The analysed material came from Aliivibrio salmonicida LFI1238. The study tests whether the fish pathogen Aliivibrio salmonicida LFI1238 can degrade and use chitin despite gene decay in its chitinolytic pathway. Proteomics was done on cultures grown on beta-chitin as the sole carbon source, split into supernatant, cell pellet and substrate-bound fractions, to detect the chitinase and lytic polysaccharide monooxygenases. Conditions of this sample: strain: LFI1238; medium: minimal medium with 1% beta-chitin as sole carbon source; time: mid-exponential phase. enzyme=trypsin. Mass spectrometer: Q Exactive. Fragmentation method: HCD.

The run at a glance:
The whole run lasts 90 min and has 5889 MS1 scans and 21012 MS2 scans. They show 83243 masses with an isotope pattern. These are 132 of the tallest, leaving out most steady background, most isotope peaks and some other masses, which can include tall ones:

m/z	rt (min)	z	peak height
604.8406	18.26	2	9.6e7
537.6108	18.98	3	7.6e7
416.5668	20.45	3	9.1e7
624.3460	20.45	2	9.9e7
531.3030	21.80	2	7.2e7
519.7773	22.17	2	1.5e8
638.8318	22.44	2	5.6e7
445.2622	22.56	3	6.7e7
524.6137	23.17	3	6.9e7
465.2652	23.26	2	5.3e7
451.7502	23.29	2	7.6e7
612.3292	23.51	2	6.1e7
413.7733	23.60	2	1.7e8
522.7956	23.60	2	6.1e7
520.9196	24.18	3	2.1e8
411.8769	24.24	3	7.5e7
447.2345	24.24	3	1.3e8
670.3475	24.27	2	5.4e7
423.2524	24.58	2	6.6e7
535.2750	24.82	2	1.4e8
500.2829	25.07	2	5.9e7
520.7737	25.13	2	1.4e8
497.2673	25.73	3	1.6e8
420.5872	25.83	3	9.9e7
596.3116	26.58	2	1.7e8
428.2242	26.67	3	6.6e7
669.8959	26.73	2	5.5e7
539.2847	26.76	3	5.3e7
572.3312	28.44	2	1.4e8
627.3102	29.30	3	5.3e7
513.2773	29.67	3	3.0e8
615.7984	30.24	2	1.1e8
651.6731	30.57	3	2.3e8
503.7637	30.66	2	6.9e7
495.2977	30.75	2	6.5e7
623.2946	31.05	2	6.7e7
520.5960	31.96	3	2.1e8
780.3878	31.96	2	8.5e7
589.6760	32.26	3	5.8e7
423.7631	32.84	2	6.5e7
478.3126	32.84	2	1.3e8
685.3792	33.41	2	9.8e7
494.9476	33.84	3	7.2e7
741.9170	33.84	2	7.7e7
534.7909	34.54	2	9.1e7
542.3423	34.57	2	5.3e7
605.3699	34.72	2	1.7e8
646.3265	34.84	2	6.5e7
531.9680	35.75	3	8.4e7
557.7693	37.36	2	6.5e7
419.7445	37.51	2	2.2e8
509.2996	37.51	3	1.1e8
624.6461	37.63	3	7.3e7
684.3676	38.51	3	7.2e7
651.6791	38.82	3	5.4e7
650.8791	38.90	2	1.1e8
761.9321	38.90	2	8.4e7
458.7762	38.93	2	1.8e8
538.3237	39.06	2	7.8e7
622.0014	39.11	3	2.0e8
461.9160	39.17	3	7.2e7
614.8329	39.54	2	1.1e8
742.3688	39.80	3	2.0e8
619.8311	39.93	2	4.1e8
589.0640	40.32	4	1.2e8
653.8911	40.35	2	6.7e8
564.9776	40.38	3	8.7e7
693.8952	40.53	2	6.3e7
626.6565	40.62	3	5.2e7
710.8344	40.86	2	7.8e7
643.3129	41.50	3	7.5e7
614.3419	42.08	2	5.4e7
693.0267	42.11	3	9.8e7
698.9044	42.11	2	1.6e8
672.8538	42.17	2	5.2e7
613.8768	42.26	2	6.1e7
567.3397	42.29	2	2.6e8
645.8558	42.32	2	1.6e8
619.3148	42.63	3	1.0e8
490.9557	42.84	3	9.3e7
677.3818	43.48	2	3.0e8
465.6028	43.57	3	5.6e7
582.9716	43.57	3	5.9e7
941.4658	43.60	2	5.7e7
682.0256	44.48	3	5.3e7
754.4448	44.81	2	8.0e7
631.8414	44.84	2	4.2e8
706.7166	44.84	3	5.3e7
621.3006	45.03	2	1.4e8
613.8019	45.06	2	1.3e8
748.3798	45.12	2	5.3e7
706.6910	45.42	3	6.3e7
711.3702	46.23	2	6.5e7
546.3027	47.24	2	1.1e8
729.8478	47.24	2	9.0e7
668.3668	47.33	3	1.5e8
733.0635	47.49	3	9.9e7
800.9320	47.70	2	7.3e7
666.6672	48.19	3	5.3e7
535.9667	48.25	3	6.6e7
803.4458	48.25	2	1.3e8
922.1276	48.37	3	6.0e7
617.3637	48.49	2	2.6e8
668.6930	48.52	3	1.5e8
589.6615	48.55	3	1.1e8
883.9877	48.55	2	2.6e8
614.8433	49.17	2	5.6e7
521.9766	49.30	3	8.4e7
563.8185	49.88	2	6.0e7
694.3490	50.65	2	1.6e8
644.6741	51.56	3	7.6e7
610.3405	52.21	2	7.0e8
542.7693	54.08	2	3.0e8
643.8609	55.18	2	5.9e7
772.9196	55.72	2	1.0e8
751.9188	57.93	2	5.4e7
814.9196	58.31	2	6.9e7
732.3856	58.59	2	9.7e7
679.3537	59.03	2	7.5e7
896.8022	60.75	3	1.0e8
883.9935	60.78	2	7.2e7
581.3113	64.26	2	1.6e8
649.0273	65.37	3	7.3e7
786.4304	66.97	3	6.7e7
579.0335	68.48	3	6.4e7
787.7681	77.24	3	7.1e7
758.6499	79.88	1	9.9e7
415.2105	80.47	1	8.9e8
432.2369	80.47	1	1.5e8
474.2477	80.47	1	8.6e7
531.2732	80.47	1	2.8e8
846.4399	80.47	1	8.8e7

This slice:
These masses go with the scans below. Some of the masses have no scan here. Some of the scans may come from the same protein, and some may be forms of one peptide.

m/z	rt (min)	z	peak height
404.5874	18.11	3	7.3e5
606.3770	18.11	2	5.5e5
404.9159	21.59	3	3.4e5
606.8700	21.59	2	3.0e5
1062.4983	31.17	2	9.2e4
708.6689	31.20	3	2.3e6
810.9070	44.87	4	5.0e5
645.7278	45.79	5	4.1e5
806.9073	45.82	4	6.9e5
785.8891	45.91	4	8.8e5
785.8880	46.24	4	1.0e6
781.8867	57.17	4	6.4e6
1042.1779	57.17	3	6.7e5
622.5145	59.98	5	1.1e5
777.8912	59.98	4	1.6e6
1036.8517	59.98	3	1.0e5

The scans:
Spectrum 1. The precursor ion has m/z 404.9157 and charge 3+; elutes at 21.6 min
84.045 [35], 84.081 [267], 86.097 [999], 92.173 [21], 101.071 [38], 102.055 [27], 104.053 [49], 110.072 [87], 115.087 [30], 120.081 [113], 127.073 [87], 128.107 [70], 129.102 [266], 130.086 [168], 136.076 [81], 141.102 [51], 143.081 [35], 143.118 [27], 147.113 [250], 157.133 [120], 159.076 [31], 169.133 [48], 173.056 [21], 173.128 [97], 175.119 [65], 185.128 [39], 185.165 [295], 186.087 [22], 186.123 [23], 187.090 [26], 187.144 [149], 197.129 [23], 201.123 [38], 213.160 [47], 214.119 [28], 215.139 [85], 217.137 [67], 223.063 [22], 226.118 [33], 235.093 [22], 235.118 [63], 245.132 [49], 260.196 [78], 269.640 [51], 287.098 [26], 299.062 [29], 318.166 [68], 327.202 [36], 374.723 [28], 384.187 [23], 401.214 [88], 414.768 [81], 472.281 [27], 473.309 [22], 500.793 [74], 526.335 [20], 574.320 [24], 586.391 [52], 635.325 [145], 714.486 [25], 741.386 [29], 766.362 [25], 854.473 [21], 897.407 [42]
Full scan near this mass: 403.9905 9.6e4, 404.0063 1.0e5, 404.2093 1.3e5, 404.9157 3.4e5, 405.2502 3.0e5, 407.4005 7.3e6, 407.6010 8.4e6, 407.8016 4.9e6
Interpretation: VLGN(deam)NKINVIK
Posterior probability: 90%
Lower-ranked matches: VLGNN(deam)KINVIK (5%)
Same sequence; the site is what is uncertain.
Protein: Glutathione reductase (gor, B6EP79)
Marked peaks, assuming the first: 147.113 is y1 | 260.196 is y2 | 473.309 is y4 | 586.391 is y5 | 714.486 is y6 | 414.768 is y7++ | 472.281 is y8++ | 500.793 is y9++ | 213.160 is b2 | 854.473 is b8 | 129.102 is y1-H2O | 130.086 is y1-NH3 | 185.165 is a2 | 173.056 is internal GN(deam) | 186.123 is internal NV-CO | 214.119 is internal NV | 287.098 is internal GN(deam)N | 327.202 is internal INV | 84.081 is imm K-NH3 | 86.097 is imm L/I

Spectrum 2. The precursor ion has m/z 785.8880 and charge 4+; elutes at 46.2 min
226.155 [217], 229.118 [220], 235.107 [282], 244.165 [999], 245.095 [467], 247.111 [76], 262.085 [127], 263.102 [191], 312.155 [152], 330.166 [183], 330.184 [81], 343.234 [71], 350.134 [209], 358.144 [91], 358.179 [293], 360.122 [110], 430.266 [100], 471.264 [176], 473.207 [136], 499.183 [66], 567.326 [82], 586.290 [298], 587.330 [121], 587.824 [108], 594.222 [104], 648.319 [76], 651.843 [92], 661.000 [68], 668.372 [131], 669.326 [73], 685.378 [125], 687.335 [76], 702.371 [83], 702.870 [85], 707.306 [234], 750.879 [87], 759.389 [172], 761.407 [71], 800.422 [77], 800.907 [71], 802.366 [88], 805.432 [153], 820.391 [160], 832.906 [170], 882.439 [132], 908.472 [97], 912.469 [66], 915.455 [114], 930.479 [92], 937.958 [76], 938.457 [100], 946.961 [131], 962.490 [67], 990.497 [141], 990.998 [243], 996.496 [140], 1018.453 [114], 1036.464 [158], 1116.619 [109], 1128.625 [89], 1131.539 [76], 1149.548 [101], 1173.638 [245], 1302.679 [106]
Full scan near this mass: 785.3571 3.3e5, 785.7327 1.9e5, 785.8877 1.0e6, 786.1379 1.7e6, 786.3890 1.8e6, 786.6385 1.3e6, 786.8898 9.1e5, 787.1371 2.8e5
Interpretation: SFDPM(ox)IIDTLVEVM(ox)NTEGPTLHTHSVPK
Posterior probability: 99%
Protein: Glutathione reductase (gor, B6EP79)
Marked peaks: 244.165 is y2 | 343.234 is y3 | 430.266 is y4 | 567.326 is y5 | 668.372 is y6 | 805.432 is y7 | 1116.619 is y10 | 1173.638 is y11 | 1302.679 is y12 | 651.843 is y12++ | 702.371 is y13++ | 759.389 is y14++ | 832.906 is y15++ | 882.439 is y16++ | 946.961 is y17++ | 996.496 is y18++ | 235.107 is b2 | 350.134 is b3 | 594.222 is b5 | 707.306 is b6 | 820.391 is b7 | 1036.464 is b9 | 1149.548 is b10 | 226.155 is y2-H2O | 750.879 is y14-NH3++ | 800.907 is y15-CH4SO++ | 937.958 is y17-H2O++ | 938.457 is y17-NH3++ | 1018.453 is b9-H2O | 1131.539 is b10-H2O | 229.118 is internal ID | 245.095 is internal PM(ox) | 247.111 is internal VM(ox) | 262.085 is internal M(ox)N | 263.102 is internal FD | 312.155 is internal IDT-H2O | 330.166 is internal IDT | 358.179 is internal PM(ox)I | 360.122 is internal DPM(ox) | 471.264 is internal PM(ox)II | 473.207 is internal DPM(ox)I | 586.290 is internal PM(ox)IID | 687.335 is internal PM(ox)IIDT | 702.870 is y13++ M+1

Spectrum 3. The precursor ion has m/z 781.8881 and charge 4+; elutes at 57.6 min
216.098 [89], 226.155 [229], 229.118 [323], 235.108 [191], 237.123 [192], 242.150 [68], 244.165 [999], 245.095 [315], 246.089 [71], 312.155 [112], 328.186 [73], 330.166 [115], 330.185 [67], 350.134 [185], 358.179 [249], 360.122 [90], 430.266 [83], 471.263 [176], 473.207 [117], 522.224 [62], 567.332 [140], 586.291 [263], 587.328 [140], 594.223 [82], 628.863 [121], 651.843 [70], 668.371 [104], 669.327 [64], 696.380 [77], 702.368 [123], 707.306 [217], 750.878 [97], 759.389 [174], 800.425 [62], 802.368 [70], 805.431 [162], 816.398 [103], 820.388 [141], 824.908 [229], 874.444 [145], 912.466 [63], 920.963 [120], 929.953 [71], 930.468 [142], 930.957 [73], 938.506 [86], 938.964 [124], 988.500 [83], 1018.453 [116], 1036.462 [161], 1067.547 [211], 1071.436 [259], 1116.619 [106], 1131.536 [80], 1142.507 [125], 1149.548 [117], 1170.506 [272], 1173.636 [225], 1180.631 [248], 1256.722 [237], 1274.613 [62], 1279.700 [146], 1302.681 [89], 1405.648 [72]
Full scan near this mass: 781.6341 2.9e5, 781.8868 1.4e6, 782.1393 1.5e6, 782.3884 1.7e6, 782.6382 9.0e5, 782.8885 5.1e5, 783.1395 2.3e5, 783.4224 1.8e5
Against scan 2, the neutral mass is about 16.00 Da lighter. Recurring here: scan 2's y6, y7, y10, y11, y12, y12++, y13++ and y14++. Moved by the same mass, divided by the ion's charge: that scan's y15++ to 824.908, y16++ to 874.444, y17++ to 938.964, y18++ to 988.500.
Interpretation: SFDPM(ox)IIDTLVEVMNTEGPTLHTHSVPK
Posterior probability: 99%
Protein: Glutathione reductase (gor, B6EP79)
Marked peaks: 244.165 is y2 | 430.266 is y4 | 668.371 is y6 | 805.431 is y7 | 1116.619 is y10 | 1173.636 is y11 | 1302.681 is y12 | 651.843 is y12++ | 702.368 is y13++ | 759.389 is y14++ | 824.908 is y15++ | 874.444 is y16++ | 938.964 is y17++ | 988.500 is y18++ | 235.108 is b2 | 350.134 is b3 | 594.223 is b5 | 707.306 is b6 | 820.388 is b7 | 1036.462 is b9 | 1149.548 is b10 | 226.155 is y2-H2O | 750.878 is y14-NH3++ | 816.398 is y15-NH3++ | 929.953 is y17-H2O++ | 1018.453 is b9-H2O | 1131.536 is b10-H2O | 216.098 is internal NT | 229.118 is internal ID | 245.095 is internal PM(ox) | 246.089 is internal MN | 312.155 is internal IDT-H2O | 328.186 is internal VEV | 330.166 is internal IDT | 358.179 is internal PM(ox)I | 360.122 is internal DPM(ox) | 471.263 is internal PM(ox)II | 473.207 is internal DPM(ox)I | 586.291 is internal PM(ox)IID

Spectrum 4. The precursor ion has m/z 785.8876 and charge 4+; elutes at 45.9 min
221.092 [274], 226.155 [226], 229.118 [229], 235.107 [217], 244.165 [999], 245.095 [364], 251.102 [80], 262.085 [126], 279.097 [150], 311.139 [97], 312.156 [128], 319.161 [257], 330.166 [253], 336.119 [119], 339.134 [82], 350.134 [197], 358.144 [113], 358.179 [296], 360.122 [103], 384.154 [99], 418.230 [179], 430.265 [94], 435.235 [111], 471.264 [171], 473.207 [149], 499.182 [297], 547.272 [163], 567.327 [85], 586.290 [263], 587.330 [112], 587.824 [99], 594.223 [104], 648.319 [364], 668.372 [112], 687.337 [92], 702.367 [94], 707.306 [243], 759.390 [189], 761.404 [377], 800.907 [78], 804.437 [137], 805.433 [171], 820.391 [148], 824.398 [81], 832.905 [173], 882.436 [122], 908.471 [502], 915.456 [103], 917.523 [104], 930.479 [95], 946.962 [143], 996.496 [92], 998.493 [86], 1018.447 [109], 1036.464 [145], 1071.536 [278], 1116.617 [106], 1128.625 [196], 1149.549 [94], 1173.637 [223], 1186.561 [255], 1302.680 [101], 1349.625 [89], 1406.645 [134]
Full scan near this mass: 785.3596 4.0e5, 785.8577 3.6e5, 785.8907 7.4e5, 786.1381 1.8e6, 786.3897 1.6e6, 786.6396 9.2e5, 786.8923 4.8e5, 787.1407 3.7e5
Same precursor as scan 2 and at about the same time. The peaks in common include scan 2's y11, y12, y13++, y14++, y15++, y16++, y17++ and y18++.
Interpretation: SFDPM(ox)IIDTLVEVM(ox)NTEGPTLHTHSVPK
Posterior probability: 99%
Protein: Glutathione reductase (gor, B6EP79)
Marked peaks: 244.165 is y2 | 430.265 is y4 | 567.327 is y5 | 668.372 is y6 | 805.433 is y7 | 1116.617 is y10 | 1173.637 is y11 | 1302.680 is y12 | 702.367 is y13++ | 759.390 is y14++ | 832.905 is y15++ | 882.436 is y16++ | 946.962 is y17++ | 996.496 is y18++ | 235.107 is b2 | 350.134 is b3 | 594.223 is b5 | 707.306 is b6 | 820.391 is b7 | 1036.464 is b9 | 1149.549 is b10 | 226.155 is y2-H2O | 800.907 is y15-CH4SO++ | 824.398 is y15-NH3++ | 1018.447 is b9-H2O | 312.156 is internal IDT-H2O | 330.166 is internal IDT | 358.179 is internal PM(ox)I | 360.122 is internal DPM(ox) | 471.264 is internal PM(ox)II | 473.207 is internal DPM(ox)I | 586.290 is internal PM(ox)IID | 687.337 is internal PM(ox)IIDT

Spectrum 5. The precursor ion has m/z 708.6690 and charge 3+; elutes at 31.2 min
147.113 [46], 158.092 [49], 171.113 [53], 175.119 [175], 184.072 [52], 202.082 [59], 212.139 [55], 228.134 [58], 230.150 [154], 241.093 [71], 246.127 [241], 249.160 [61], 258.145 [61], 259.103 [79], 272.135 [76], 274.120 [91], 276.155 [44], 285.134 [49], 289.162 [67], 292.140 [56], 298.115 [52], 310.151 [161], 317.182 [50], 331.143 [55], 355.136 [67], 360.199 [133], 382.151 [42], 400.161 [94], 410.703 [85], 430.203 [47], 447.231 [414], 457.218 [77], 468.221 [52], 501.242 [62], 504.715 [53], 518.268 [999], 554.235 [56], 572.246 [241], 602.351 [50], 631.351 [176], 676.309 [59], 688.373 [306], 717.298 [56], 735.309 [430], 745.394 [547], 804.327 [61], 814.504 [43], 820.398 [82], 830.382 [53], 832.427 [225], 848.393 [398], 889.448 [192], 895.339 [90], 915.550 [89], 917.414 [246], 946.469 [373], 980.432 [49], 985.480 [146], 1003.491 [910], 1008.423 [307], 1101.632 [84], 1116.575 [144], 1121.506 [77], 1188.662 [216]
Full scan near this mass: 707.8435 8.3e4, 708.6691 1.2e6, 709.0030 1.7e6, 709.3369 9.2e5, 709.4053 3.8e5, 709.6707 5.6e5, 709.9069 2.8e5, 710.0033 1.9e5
Interpretation: ATHFDYIC(cam)IGGGSGGIASANR
Posterior probability: 99%
Protein: Glutathione reductase (gor, B6EP79)
Marked peaks: 175.119 is y1 | 289.162 is y2 | 360.199 is y3 | 447.231 is y4 | 518.268 is y5 | 631.351 is y6 | 688.373 is y7 | 745.394 is y8 | 832.427 is y9 | 889.448 is y10 | 946.469 is y11 | 1003.491 is y12 | 1116.575 is y13 | 310.151 is b3 | 457.218 is b4 | 572.246 is b5 | 735.309 is b6 | 848.393 is b7 | 1008.423 is b8 | 504.715 is b8++ | 1121.506 is b9 | 158.092 is y1-NH3 | 272.135 is y2-NH3 | 430.203 is y4-NH3 | 501.242 is y5-NH3 | 985.480 is y12-H2O | 292.140 is b3-H2O | 554.235 is b5-H2O | 717.298 is b6-H2O | 830.382 is b7-H2O | 820.398 is a7 | 980.432 is a8 | 171.113 is internal IG | 184.072 is internal GGS-H2O | 202.082 is internal GGS | 228.134 is internal IGG | 246.127 is internal IC(cam)-CO | 259.103 is internal GGGS | 274.120 is internal IC(cam) | 285.134 is internal HF | 331.143 is internal C(cam)IG | 400.161 is internal HFD

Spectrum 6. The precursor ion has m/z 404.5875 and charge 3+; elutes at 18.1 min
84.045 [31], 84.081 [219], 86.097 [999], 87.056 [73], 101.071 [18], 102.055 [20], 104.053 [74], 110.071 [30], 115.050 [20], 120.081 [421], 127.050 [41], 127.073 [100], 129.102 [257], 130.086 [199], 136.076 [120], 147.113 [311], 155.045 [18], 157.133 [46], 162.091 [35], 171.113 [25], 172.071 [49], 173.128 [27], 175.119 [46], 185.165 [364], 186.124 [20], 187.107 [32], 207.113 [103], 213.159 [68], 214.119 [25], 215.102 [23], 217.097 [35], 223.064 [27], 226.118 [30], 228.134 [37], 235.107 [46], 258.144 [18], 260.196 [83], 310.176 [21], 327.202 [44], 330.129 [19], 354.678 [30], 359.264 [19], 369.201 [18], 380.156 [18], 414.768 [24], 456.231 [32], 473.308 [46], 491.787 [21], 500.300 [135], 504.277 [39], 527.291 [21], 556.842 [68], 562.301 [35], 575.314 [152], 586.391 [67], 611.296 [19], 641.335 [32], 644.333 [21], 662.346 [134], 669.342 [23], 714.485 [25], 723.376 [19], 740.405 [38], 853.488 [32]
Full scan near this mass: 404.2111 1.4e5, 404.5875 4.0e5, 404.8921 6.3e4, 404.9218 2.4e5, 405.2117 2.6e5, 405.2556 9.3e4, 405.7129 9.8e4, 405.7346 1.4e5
Relative to scan 1, this peptide measures about 0.98 Da lighter. Shared peaks include that scan's b2, y1, y2, y4, y5, y6 and y7++. Moved by the same mass, divided by the ion's charge: that scan's b8 to 853.488, y9++ to 500.300.
Interpretation: VLGNNKINVIK
Posterior probability: 99%
Protein: Glutathione reductase (gor, B6EP79)
Marked peaks: 147.113 is y1 | 260.196 is y2 | 359.264 is y3 | 473.308 is y4 | 586.391 is y5 | 714.485 is y6 | 414.768 is y7++ | 500.300 is y9++ | 556.842 is y10++ | 213.159 is b2 | 853.488 is b8 | 129.102 is y1-H2O | 130.086 is y1-NH3 | 491.787 is y9-NH3++ | 185.165 is a2 | 171.113 is internal LG | 172.071 is internal GN | 186.124 is internal NV-CO | 214.119 is internal NV | 228.134 is internal IN | 327.202 is internal INV | 84.081 is imm K-NH3 | 86.097 is imm L/I | 87.056 is imm N
Another precursor seems to contribute: VDDVLNVSGHR/3 at m/z 404.21, with 175.119 is y1 | 215.102 is b2 | 330.129 is b3 | 369.201 is y3 | 456.231 is y4 | 669.342 is y6

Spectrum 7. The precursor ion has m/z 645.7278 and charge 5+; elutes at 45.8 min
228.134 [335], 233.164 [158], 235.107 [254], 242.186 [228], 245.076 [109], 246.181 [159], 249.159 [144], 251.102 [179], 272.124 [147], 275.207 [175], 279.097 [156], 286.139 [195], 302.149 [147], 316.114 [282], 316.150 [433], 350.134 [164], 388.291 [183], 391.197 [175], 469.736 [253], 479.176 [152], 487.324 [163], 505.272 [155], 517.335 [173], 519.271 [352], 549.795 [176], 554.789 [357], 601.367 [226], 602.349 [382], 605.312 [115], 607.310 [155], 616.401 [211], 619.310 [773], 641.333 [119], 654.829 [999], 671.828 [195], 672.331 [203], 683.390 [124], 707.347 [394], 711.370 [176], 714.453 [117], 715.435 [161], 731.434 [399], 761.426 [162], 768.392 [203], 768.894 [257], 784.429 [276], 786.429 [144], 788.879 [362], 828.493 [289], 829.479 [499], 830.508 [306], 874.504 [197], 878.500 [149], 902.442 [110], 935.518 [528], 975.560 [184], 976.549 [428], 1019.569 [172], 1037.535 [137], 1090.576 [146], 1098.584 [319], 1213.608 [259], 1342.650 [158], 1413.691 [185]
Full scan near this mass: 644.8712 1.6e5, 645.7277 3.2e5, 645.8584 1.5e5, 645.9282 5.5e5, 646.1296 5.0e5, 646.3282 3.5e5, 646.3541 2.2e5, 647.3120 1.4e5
Interpretation: KVMWHGAQVAEAINLYAEDYGFDVELKK
Posterior probability: 99%
Protein: Glutathione reductase (gor, B6EP79)
Marked peaks: 275.207 is y2 | 388.291 is y3 | 517.335 is y4 | 616.401 is y5 | 731.434 is y6 | 878.500 is y7 | 935.518 is y8 | 1098.584 is y9 | 549.795 is y9++ | 1213.608 is y10 | 607.310 is y10++ | 1342.650 is y11 | 671.828 is y11++ | 1413.691 is y12 | 707.347 is y12++ | 788.879 is y13++ | 902.442 is y15++ | 469.736 is b8++ | 1037.535 is b9 | 519.271 is b9++ | 554.789 is b10++ | 619.310 is b11++ | 654.829 is b12++ | 711.370 is b13++ | 768.392 is b14++ | 228.134 is internal QV | 235.107 is internal YA | 242.186 is internal LK | 245.076 is internal ED | 251.102 is internal DY-CO | 272.124 is internal AEA | 279.097 is internal DY | 316.114 is internal AED | 391.197 is internal NLY | 479.176 is internal YAED | 672.331 is y11++ M+1 | 768.894 is b14++ M+1

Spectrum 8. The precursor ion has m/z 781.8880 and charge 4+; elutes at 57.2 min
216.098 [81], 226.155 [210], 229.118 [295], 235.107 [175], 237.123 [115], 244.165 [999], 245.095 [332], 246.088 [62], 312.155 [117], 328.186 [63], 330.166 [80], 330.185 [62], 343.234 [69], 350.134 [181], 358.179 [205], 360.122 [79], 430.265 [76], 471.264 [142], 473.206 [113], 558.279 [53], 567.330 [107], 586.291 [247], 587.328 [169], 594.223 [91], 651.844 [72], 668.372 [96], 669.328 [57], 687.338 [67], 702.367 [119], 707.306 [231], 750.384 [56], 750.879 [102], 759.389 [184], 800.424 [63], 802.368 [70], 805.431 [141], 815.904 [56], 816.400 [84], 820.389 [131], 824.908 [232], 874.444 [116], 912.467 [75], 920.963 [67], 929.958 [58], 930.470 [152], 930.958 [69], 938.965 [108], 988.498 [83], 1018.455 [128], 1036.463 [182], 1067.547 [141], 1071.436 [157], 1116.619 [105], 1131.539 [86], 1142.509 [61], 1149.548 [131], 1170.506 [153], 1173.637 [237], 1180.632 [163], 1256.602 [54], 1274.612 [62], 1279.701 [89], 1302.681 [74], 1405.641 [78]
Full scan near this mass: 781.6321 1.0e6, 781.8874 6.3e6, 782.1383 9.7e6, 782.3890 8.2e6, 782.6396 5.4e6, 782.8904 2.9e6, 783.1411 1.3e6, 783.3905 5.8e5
Same precursor as scan 3 and at about the same time. The peaks in common include that scan's y12, y12++, y13++, y14++, y15++, y16++, y17++ and y18++.
Interpretation: SFDPM(ox)IIDTLVEVMNTEGPTLHTHSVPK
Posterior probability: 99%
Protein: Glutathione reductase (gor, B6EP79)
Marked peaks: 244.165 is y2 | 343.234 is y3 | 430.265 is y4 | 567.330 is y5 | 668.372 is y6 | 805.431 is y7 | 1116.619 is y10 | 1173.637 is y11 | 587.328 is y11++ | 1302.681 is y12 | 651.844 is y12++ | 702.367 is y13++ | 759.389 is y14++ | 824.908 is y15++ | 874.444 is y16++ | 938.965 is y17++ | 988.498 is y18++ | 235.107 is b2 | 350.134 is b3 | 594.223 is b5 | 707.306 is b6 | 820.389 is b7 | 1036.463 is b9 | 1149.548 is b10 | 226.155 is y2-H2O | 750.384 is y14-H2O++ | 750.879 is y14-NH3++ | 815.904 is y15-H2O++ | 816.400 is y15-NH3++ | 929.958 is y17-H2O++ | 1018.455 is b9-H2O | 1131.539 is b10-H2O | 216.098 is internal NT | 229.118 is internal ID | 245.095 is internal PM(ox) | 246.088 is internal MN | 312.155 is internal IDT-H2O | 328.186 is internal VEV | 330.166 is internal IDT | 358.179 is internal PM(ox)I | 360.122 is internal DPM(ox) | 471.264 is internal PM(ox)II | 473.206 is internal DPM(ox)I | 586.291 is internal PM(ox)IID | 687.338 is internal PM(ox)IIDT
Another precursor seems to contribute: TYDTDRDGFVISGGGGM(ox)VVIEELEHALAR/4 at m/z 781.63, with 1067.547 is y9 | 1071.436 is b9 | 1170.506 is b10 | 1180.632 is y10 | 1279.701 is y11

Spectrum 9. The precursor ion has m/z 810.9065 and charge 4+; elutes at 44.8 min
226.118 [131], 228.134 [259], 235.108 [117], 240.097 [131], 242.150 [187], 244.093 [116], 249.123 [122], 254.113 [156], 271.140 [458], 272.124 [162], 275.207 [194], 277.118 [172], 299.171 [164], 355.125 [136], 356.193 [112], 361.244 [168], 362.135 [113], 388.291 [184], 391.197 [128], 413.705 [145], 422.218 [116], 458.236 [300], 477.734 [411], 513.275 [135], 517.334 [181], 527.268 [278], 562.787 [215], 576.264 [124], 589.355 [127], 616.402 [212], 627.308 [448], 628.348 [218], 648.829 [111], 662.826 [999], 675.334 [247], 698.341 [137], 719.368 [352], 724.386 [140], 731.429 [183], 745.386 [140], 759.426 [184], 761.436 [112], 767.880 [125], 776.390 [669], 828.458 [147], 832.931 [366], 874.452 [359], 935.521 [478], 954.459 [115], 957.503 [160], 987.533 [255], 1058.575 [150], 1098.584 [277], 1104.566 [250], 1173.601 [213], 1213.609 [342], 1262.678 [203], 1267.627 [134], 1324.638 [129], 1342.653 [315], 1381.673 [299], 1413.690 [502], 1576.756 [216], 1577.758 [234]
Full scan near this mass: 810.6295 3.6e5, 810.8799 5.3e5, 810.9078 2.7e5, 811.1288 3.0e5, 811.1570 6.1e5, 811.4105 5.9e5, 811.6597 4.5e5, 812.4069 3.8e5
Against scan 7, this peptide measures about 15.99 Da heavier. Shared peaks include scan 7's y4, y5, y6, y8, y9, y10, y11 and y12. Shifted by that mass, divided by the ion's charge: scan 7's b8++ to 477.734, b9++ to 527.268, b10++ to 562.787, b11++ to 627.308, b12++ to 662.826.
Interpretation: KVM(ox)WHGAQVAEAINLYAEDYGFDVELKK
Posterior probability: 99%
Protein: Glutathione reductase (gor, B6EP79)
Marked peaks: 275.207 is y2 | 388.291 is y3 | 517.334 is y4 | 616.402 is y5 | 731.429 is y6 | 935.521 is y8 | 1098.584 is y9 | 1213.609 is y10 | 1342.653 is y11 | 1413.690 is y12 | 1576.756 is y13 | 698.341 is b5 | 413.705 is b7++ | 954.459 is b8 | 477.734 is b8++ | 527.268 is b9++ | 562.787 is b10++ | 627.308 is b11++ | 1324.638 is b12 | 662.826 is b12++ | 719.368 is b13++ | 776.390 is b14++ | 832.931 is b15++ | 767.880 is b14-NH3++ | 228.134 is internal QV | 235.108 is internal YA | 254.113 is internal AEA-H2O | 272.124 is internal AEA | 299.171 is internal AQV | 356.193 is internal GAQV | 391.197 is internal NLY | 1577.758 is y13 M+1

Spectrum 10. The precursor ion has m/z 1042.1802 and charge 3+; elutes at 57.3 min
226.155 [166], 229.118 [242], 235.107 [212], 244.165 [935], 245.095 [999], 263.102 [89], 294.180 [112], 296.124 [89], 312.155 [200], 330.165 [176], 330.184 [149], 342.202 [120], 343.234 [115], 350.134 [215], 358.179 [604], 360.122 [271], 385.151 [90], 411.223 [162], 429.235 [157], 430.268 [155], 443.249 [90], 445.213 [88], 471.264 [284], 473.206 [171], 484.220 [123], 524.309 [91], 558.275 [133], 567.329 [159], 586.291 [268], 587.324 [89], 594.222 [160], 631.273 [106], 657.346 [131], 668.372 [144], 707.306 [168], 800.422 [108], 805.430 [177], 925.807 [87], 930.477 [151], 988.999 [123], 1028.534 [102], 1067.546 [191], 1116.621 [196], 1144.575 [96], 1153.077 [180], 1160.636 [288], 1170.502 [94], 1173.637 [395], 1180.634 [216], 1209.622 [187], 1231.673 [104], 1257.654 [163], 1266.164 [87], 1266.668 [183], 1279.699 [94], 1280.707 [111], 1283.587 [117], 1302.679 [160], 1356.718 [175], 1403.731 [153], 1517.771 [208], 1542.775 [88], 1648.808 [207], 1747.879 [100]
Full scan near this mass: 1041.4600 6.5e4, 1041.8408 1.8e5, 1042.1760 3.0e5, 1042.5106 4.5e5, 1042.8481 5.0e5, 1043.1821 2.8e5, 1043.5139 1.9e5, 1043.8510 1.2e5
The same neutral mass as scan 8, in a different charge state and at about the same time. The peaks in common include that scan's y4, y5, y6, y7, y10, y11, y11++ and y12.
Interpretation: SFDPM(ox)IIDTLVEVMNTEGPTLHTHSVPK
Posterior probability: 99%
Protein: Glutathione reductase (gor, B6EP79)
Marked peaks: 244.165 is y2 | 343.234 is y3 | 430.268 is y4 | 567.329 is y5 | 668.372 is y6 | 805.430 is y7 | 1116.621 is y10 | 1173.637 is y11 | 587.324 is y11++ | 1302.679 is y12 | 1403.731 is y13 | 1517.771 is y14 | 1648.808 is y15 | 1747.879 is y16 | 1153.077 is y21++ | 1209.622 is y22++ | 1266.164 is y23++ | 925.807 is y25+++ | 235.107 is b2 | 350.134 is b3 | 594.222 is b5 | 707.306 is b6 | 226.155 is y2-H2O | 1144.575 is y21-NH3++ | 1257.654 is y23-NH3++ | 312.155 is internal IDT-H2O | 330.165 is internal IDT | 342.202 is internal IID | 358.179 is internal PM(ox)I | 360.122 is internal DPM(ox) | 429.235 is internal DTLV | 443.249 is internal IIDT | 471.264 is internal PM(ox)II | 473.206 is internal DPM(ox)I | 586.291 is internal PM(ox)IID | 1266.668 is y23++ M+1

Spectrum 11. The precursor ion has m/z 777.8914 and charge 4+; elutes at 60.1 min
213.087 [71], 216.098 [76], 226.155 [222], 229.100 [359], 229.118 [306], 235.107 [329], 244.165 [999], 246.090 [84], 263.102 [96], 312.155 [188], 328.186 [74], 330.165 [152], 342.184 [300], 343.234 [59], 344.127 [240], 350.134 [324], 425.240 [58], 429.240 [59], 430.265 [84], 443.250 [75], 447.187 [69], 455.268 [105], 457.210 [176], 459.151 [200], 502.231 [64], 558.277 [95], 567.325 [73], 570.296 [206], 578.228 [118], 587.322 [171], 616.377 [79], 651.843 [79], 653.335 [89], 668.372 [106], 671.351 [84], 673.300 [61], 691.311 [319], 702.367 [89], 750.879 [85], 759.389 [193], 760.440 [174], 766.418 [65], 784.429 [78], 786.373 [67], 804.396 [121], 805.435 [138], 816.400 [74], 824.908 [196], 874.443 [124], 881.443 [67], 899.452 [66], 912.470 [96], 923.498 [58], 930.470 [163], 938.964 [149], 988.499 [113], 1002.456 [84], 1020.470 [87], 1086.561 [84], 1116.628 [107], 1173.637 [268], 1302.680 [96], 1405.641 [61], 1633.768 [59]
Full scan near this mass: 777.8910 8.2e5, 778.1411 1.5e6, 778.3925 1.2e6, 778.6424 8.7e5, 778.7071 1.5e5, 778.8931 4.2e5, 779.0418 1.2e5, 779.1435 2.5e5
Against scan 10, the neutral mass is about 15.98 Da lighter. Recurring here: that scan's y3, y4, y5, y6, y7, y11, y11++ and y12. Moved by the same mass: that scan's b5 to 578.228, b6 to 691.311.
Interpretation: SFDPMIIDTLVEVMNTEGPTLHTHSVPK
Posterior probability: 99%
Protein: Glutathione reductase (gor, B6EP79)
Marked peaks: 244.165 is y2 | 343.234 is y3 | 430.265 is y4 | 567.325 is y5 | 668.372 is y6 | 805.435 is y7 | 1173.637 is y11 | 587.322 is y11++ | 1302.680 is y12 | 651.843 is y12++ | 702.367 is y13++ | 759.389 is y14++ | 824.908 is y15++ | 874.443 is y16++ | 938.964 is y17++ | 988.499 is y18++ | 235.107 is b2 | 350.134 is b3 | 447.187 is b4 | 578.228 is b5 | 691.311 is b6 | 804.396 is b7 | 1020.470 is b9 | 226.155 is y2-H2O | 750.879 is y14-NH3++ | 816.400 is y15-NH3++ | 1086.561 is y20-H2O++ | 673.300 is b6-H2O | 1002.456 is b9-H2O | 213.087 is internal DP | 216.098 is internal NT | 229.100 is internal PM | 229.118 is internal ID | 246.090 is internal MN | 263.102 is internal FD | 312.155 is internal IDT-H2O | 328.186 is internal VEV | 330.165 is internal IDT | 342.184 is internal PMI | 344.127 is internal DPM | 443.250 is internal IIDT | 455.268 is internal PMII | 457.210 is internal DPMI | 570.296 is internal PMIID

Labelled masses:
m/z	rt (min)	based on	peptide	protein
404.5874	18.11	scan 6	VLGNNKINVIK	gor
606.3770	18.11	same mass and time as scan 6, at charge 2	VLGNNKINVIK	gor
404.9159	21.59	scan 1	VLGN(deam)NKINVIK (site uncertain)	gor
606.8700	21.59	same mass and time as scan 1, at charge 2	VLGN(deam)NKINVIK (site uncertain)	gor
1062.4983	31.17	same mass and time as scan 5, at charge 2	ATHFDYIC(cam)IGGGSGGIASANR	gor
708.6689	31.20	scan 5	ATHFDYIC(cam)IGGGSGGIASANR	gor
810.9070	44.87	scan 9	KVM(ox)WHGAQVAEAINLYAEDYGFDVELKK	gor
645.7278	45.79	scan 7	KVMWHGAQVAEAINLYAEDYGFDVELKK	gor
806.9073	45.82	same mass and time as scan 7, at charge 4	KVMWHGAQVAEAINLYAEDYGFDVELKK	gor
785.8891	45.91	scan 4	SFDPM(ox)IIDTLVEVM(ox)NTEGPTLHTHSVPK	gor
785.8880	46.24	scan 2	SFDPM(ox)IIDTLVEVM(ox)NTEGPTLHTHSVPK	gor
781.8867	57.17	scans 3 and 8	SFDPM(ox)IIDTLVEVMNTEGPTLHTHSVPK	gor
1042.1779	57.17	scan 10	SFDPM(ox)IIDTLVEVMNTEGPTLHTHSVPK	gor
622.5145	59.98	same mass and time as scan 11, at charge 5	SFDPMIIDTLVEVMNTEGPTLHTHSVPK	gor
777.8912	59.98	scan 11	SFDPMIIDTLVEVMNTEGPTLHTHSVPK	gor
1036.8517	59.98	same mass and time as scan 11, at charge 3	SFDPMIIDTLVEVMNTEGPTLHTHSVPK	gor

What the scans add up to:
- Scans 1, 2, 3, 4, 5, 6, 7, 8, 9, 10 and 11: 4 peptides of Glutathione reductase (gor, B6EP79). These scans cover residues 2-22, 51-78, 102-112 and 205-232 of its 451 residues.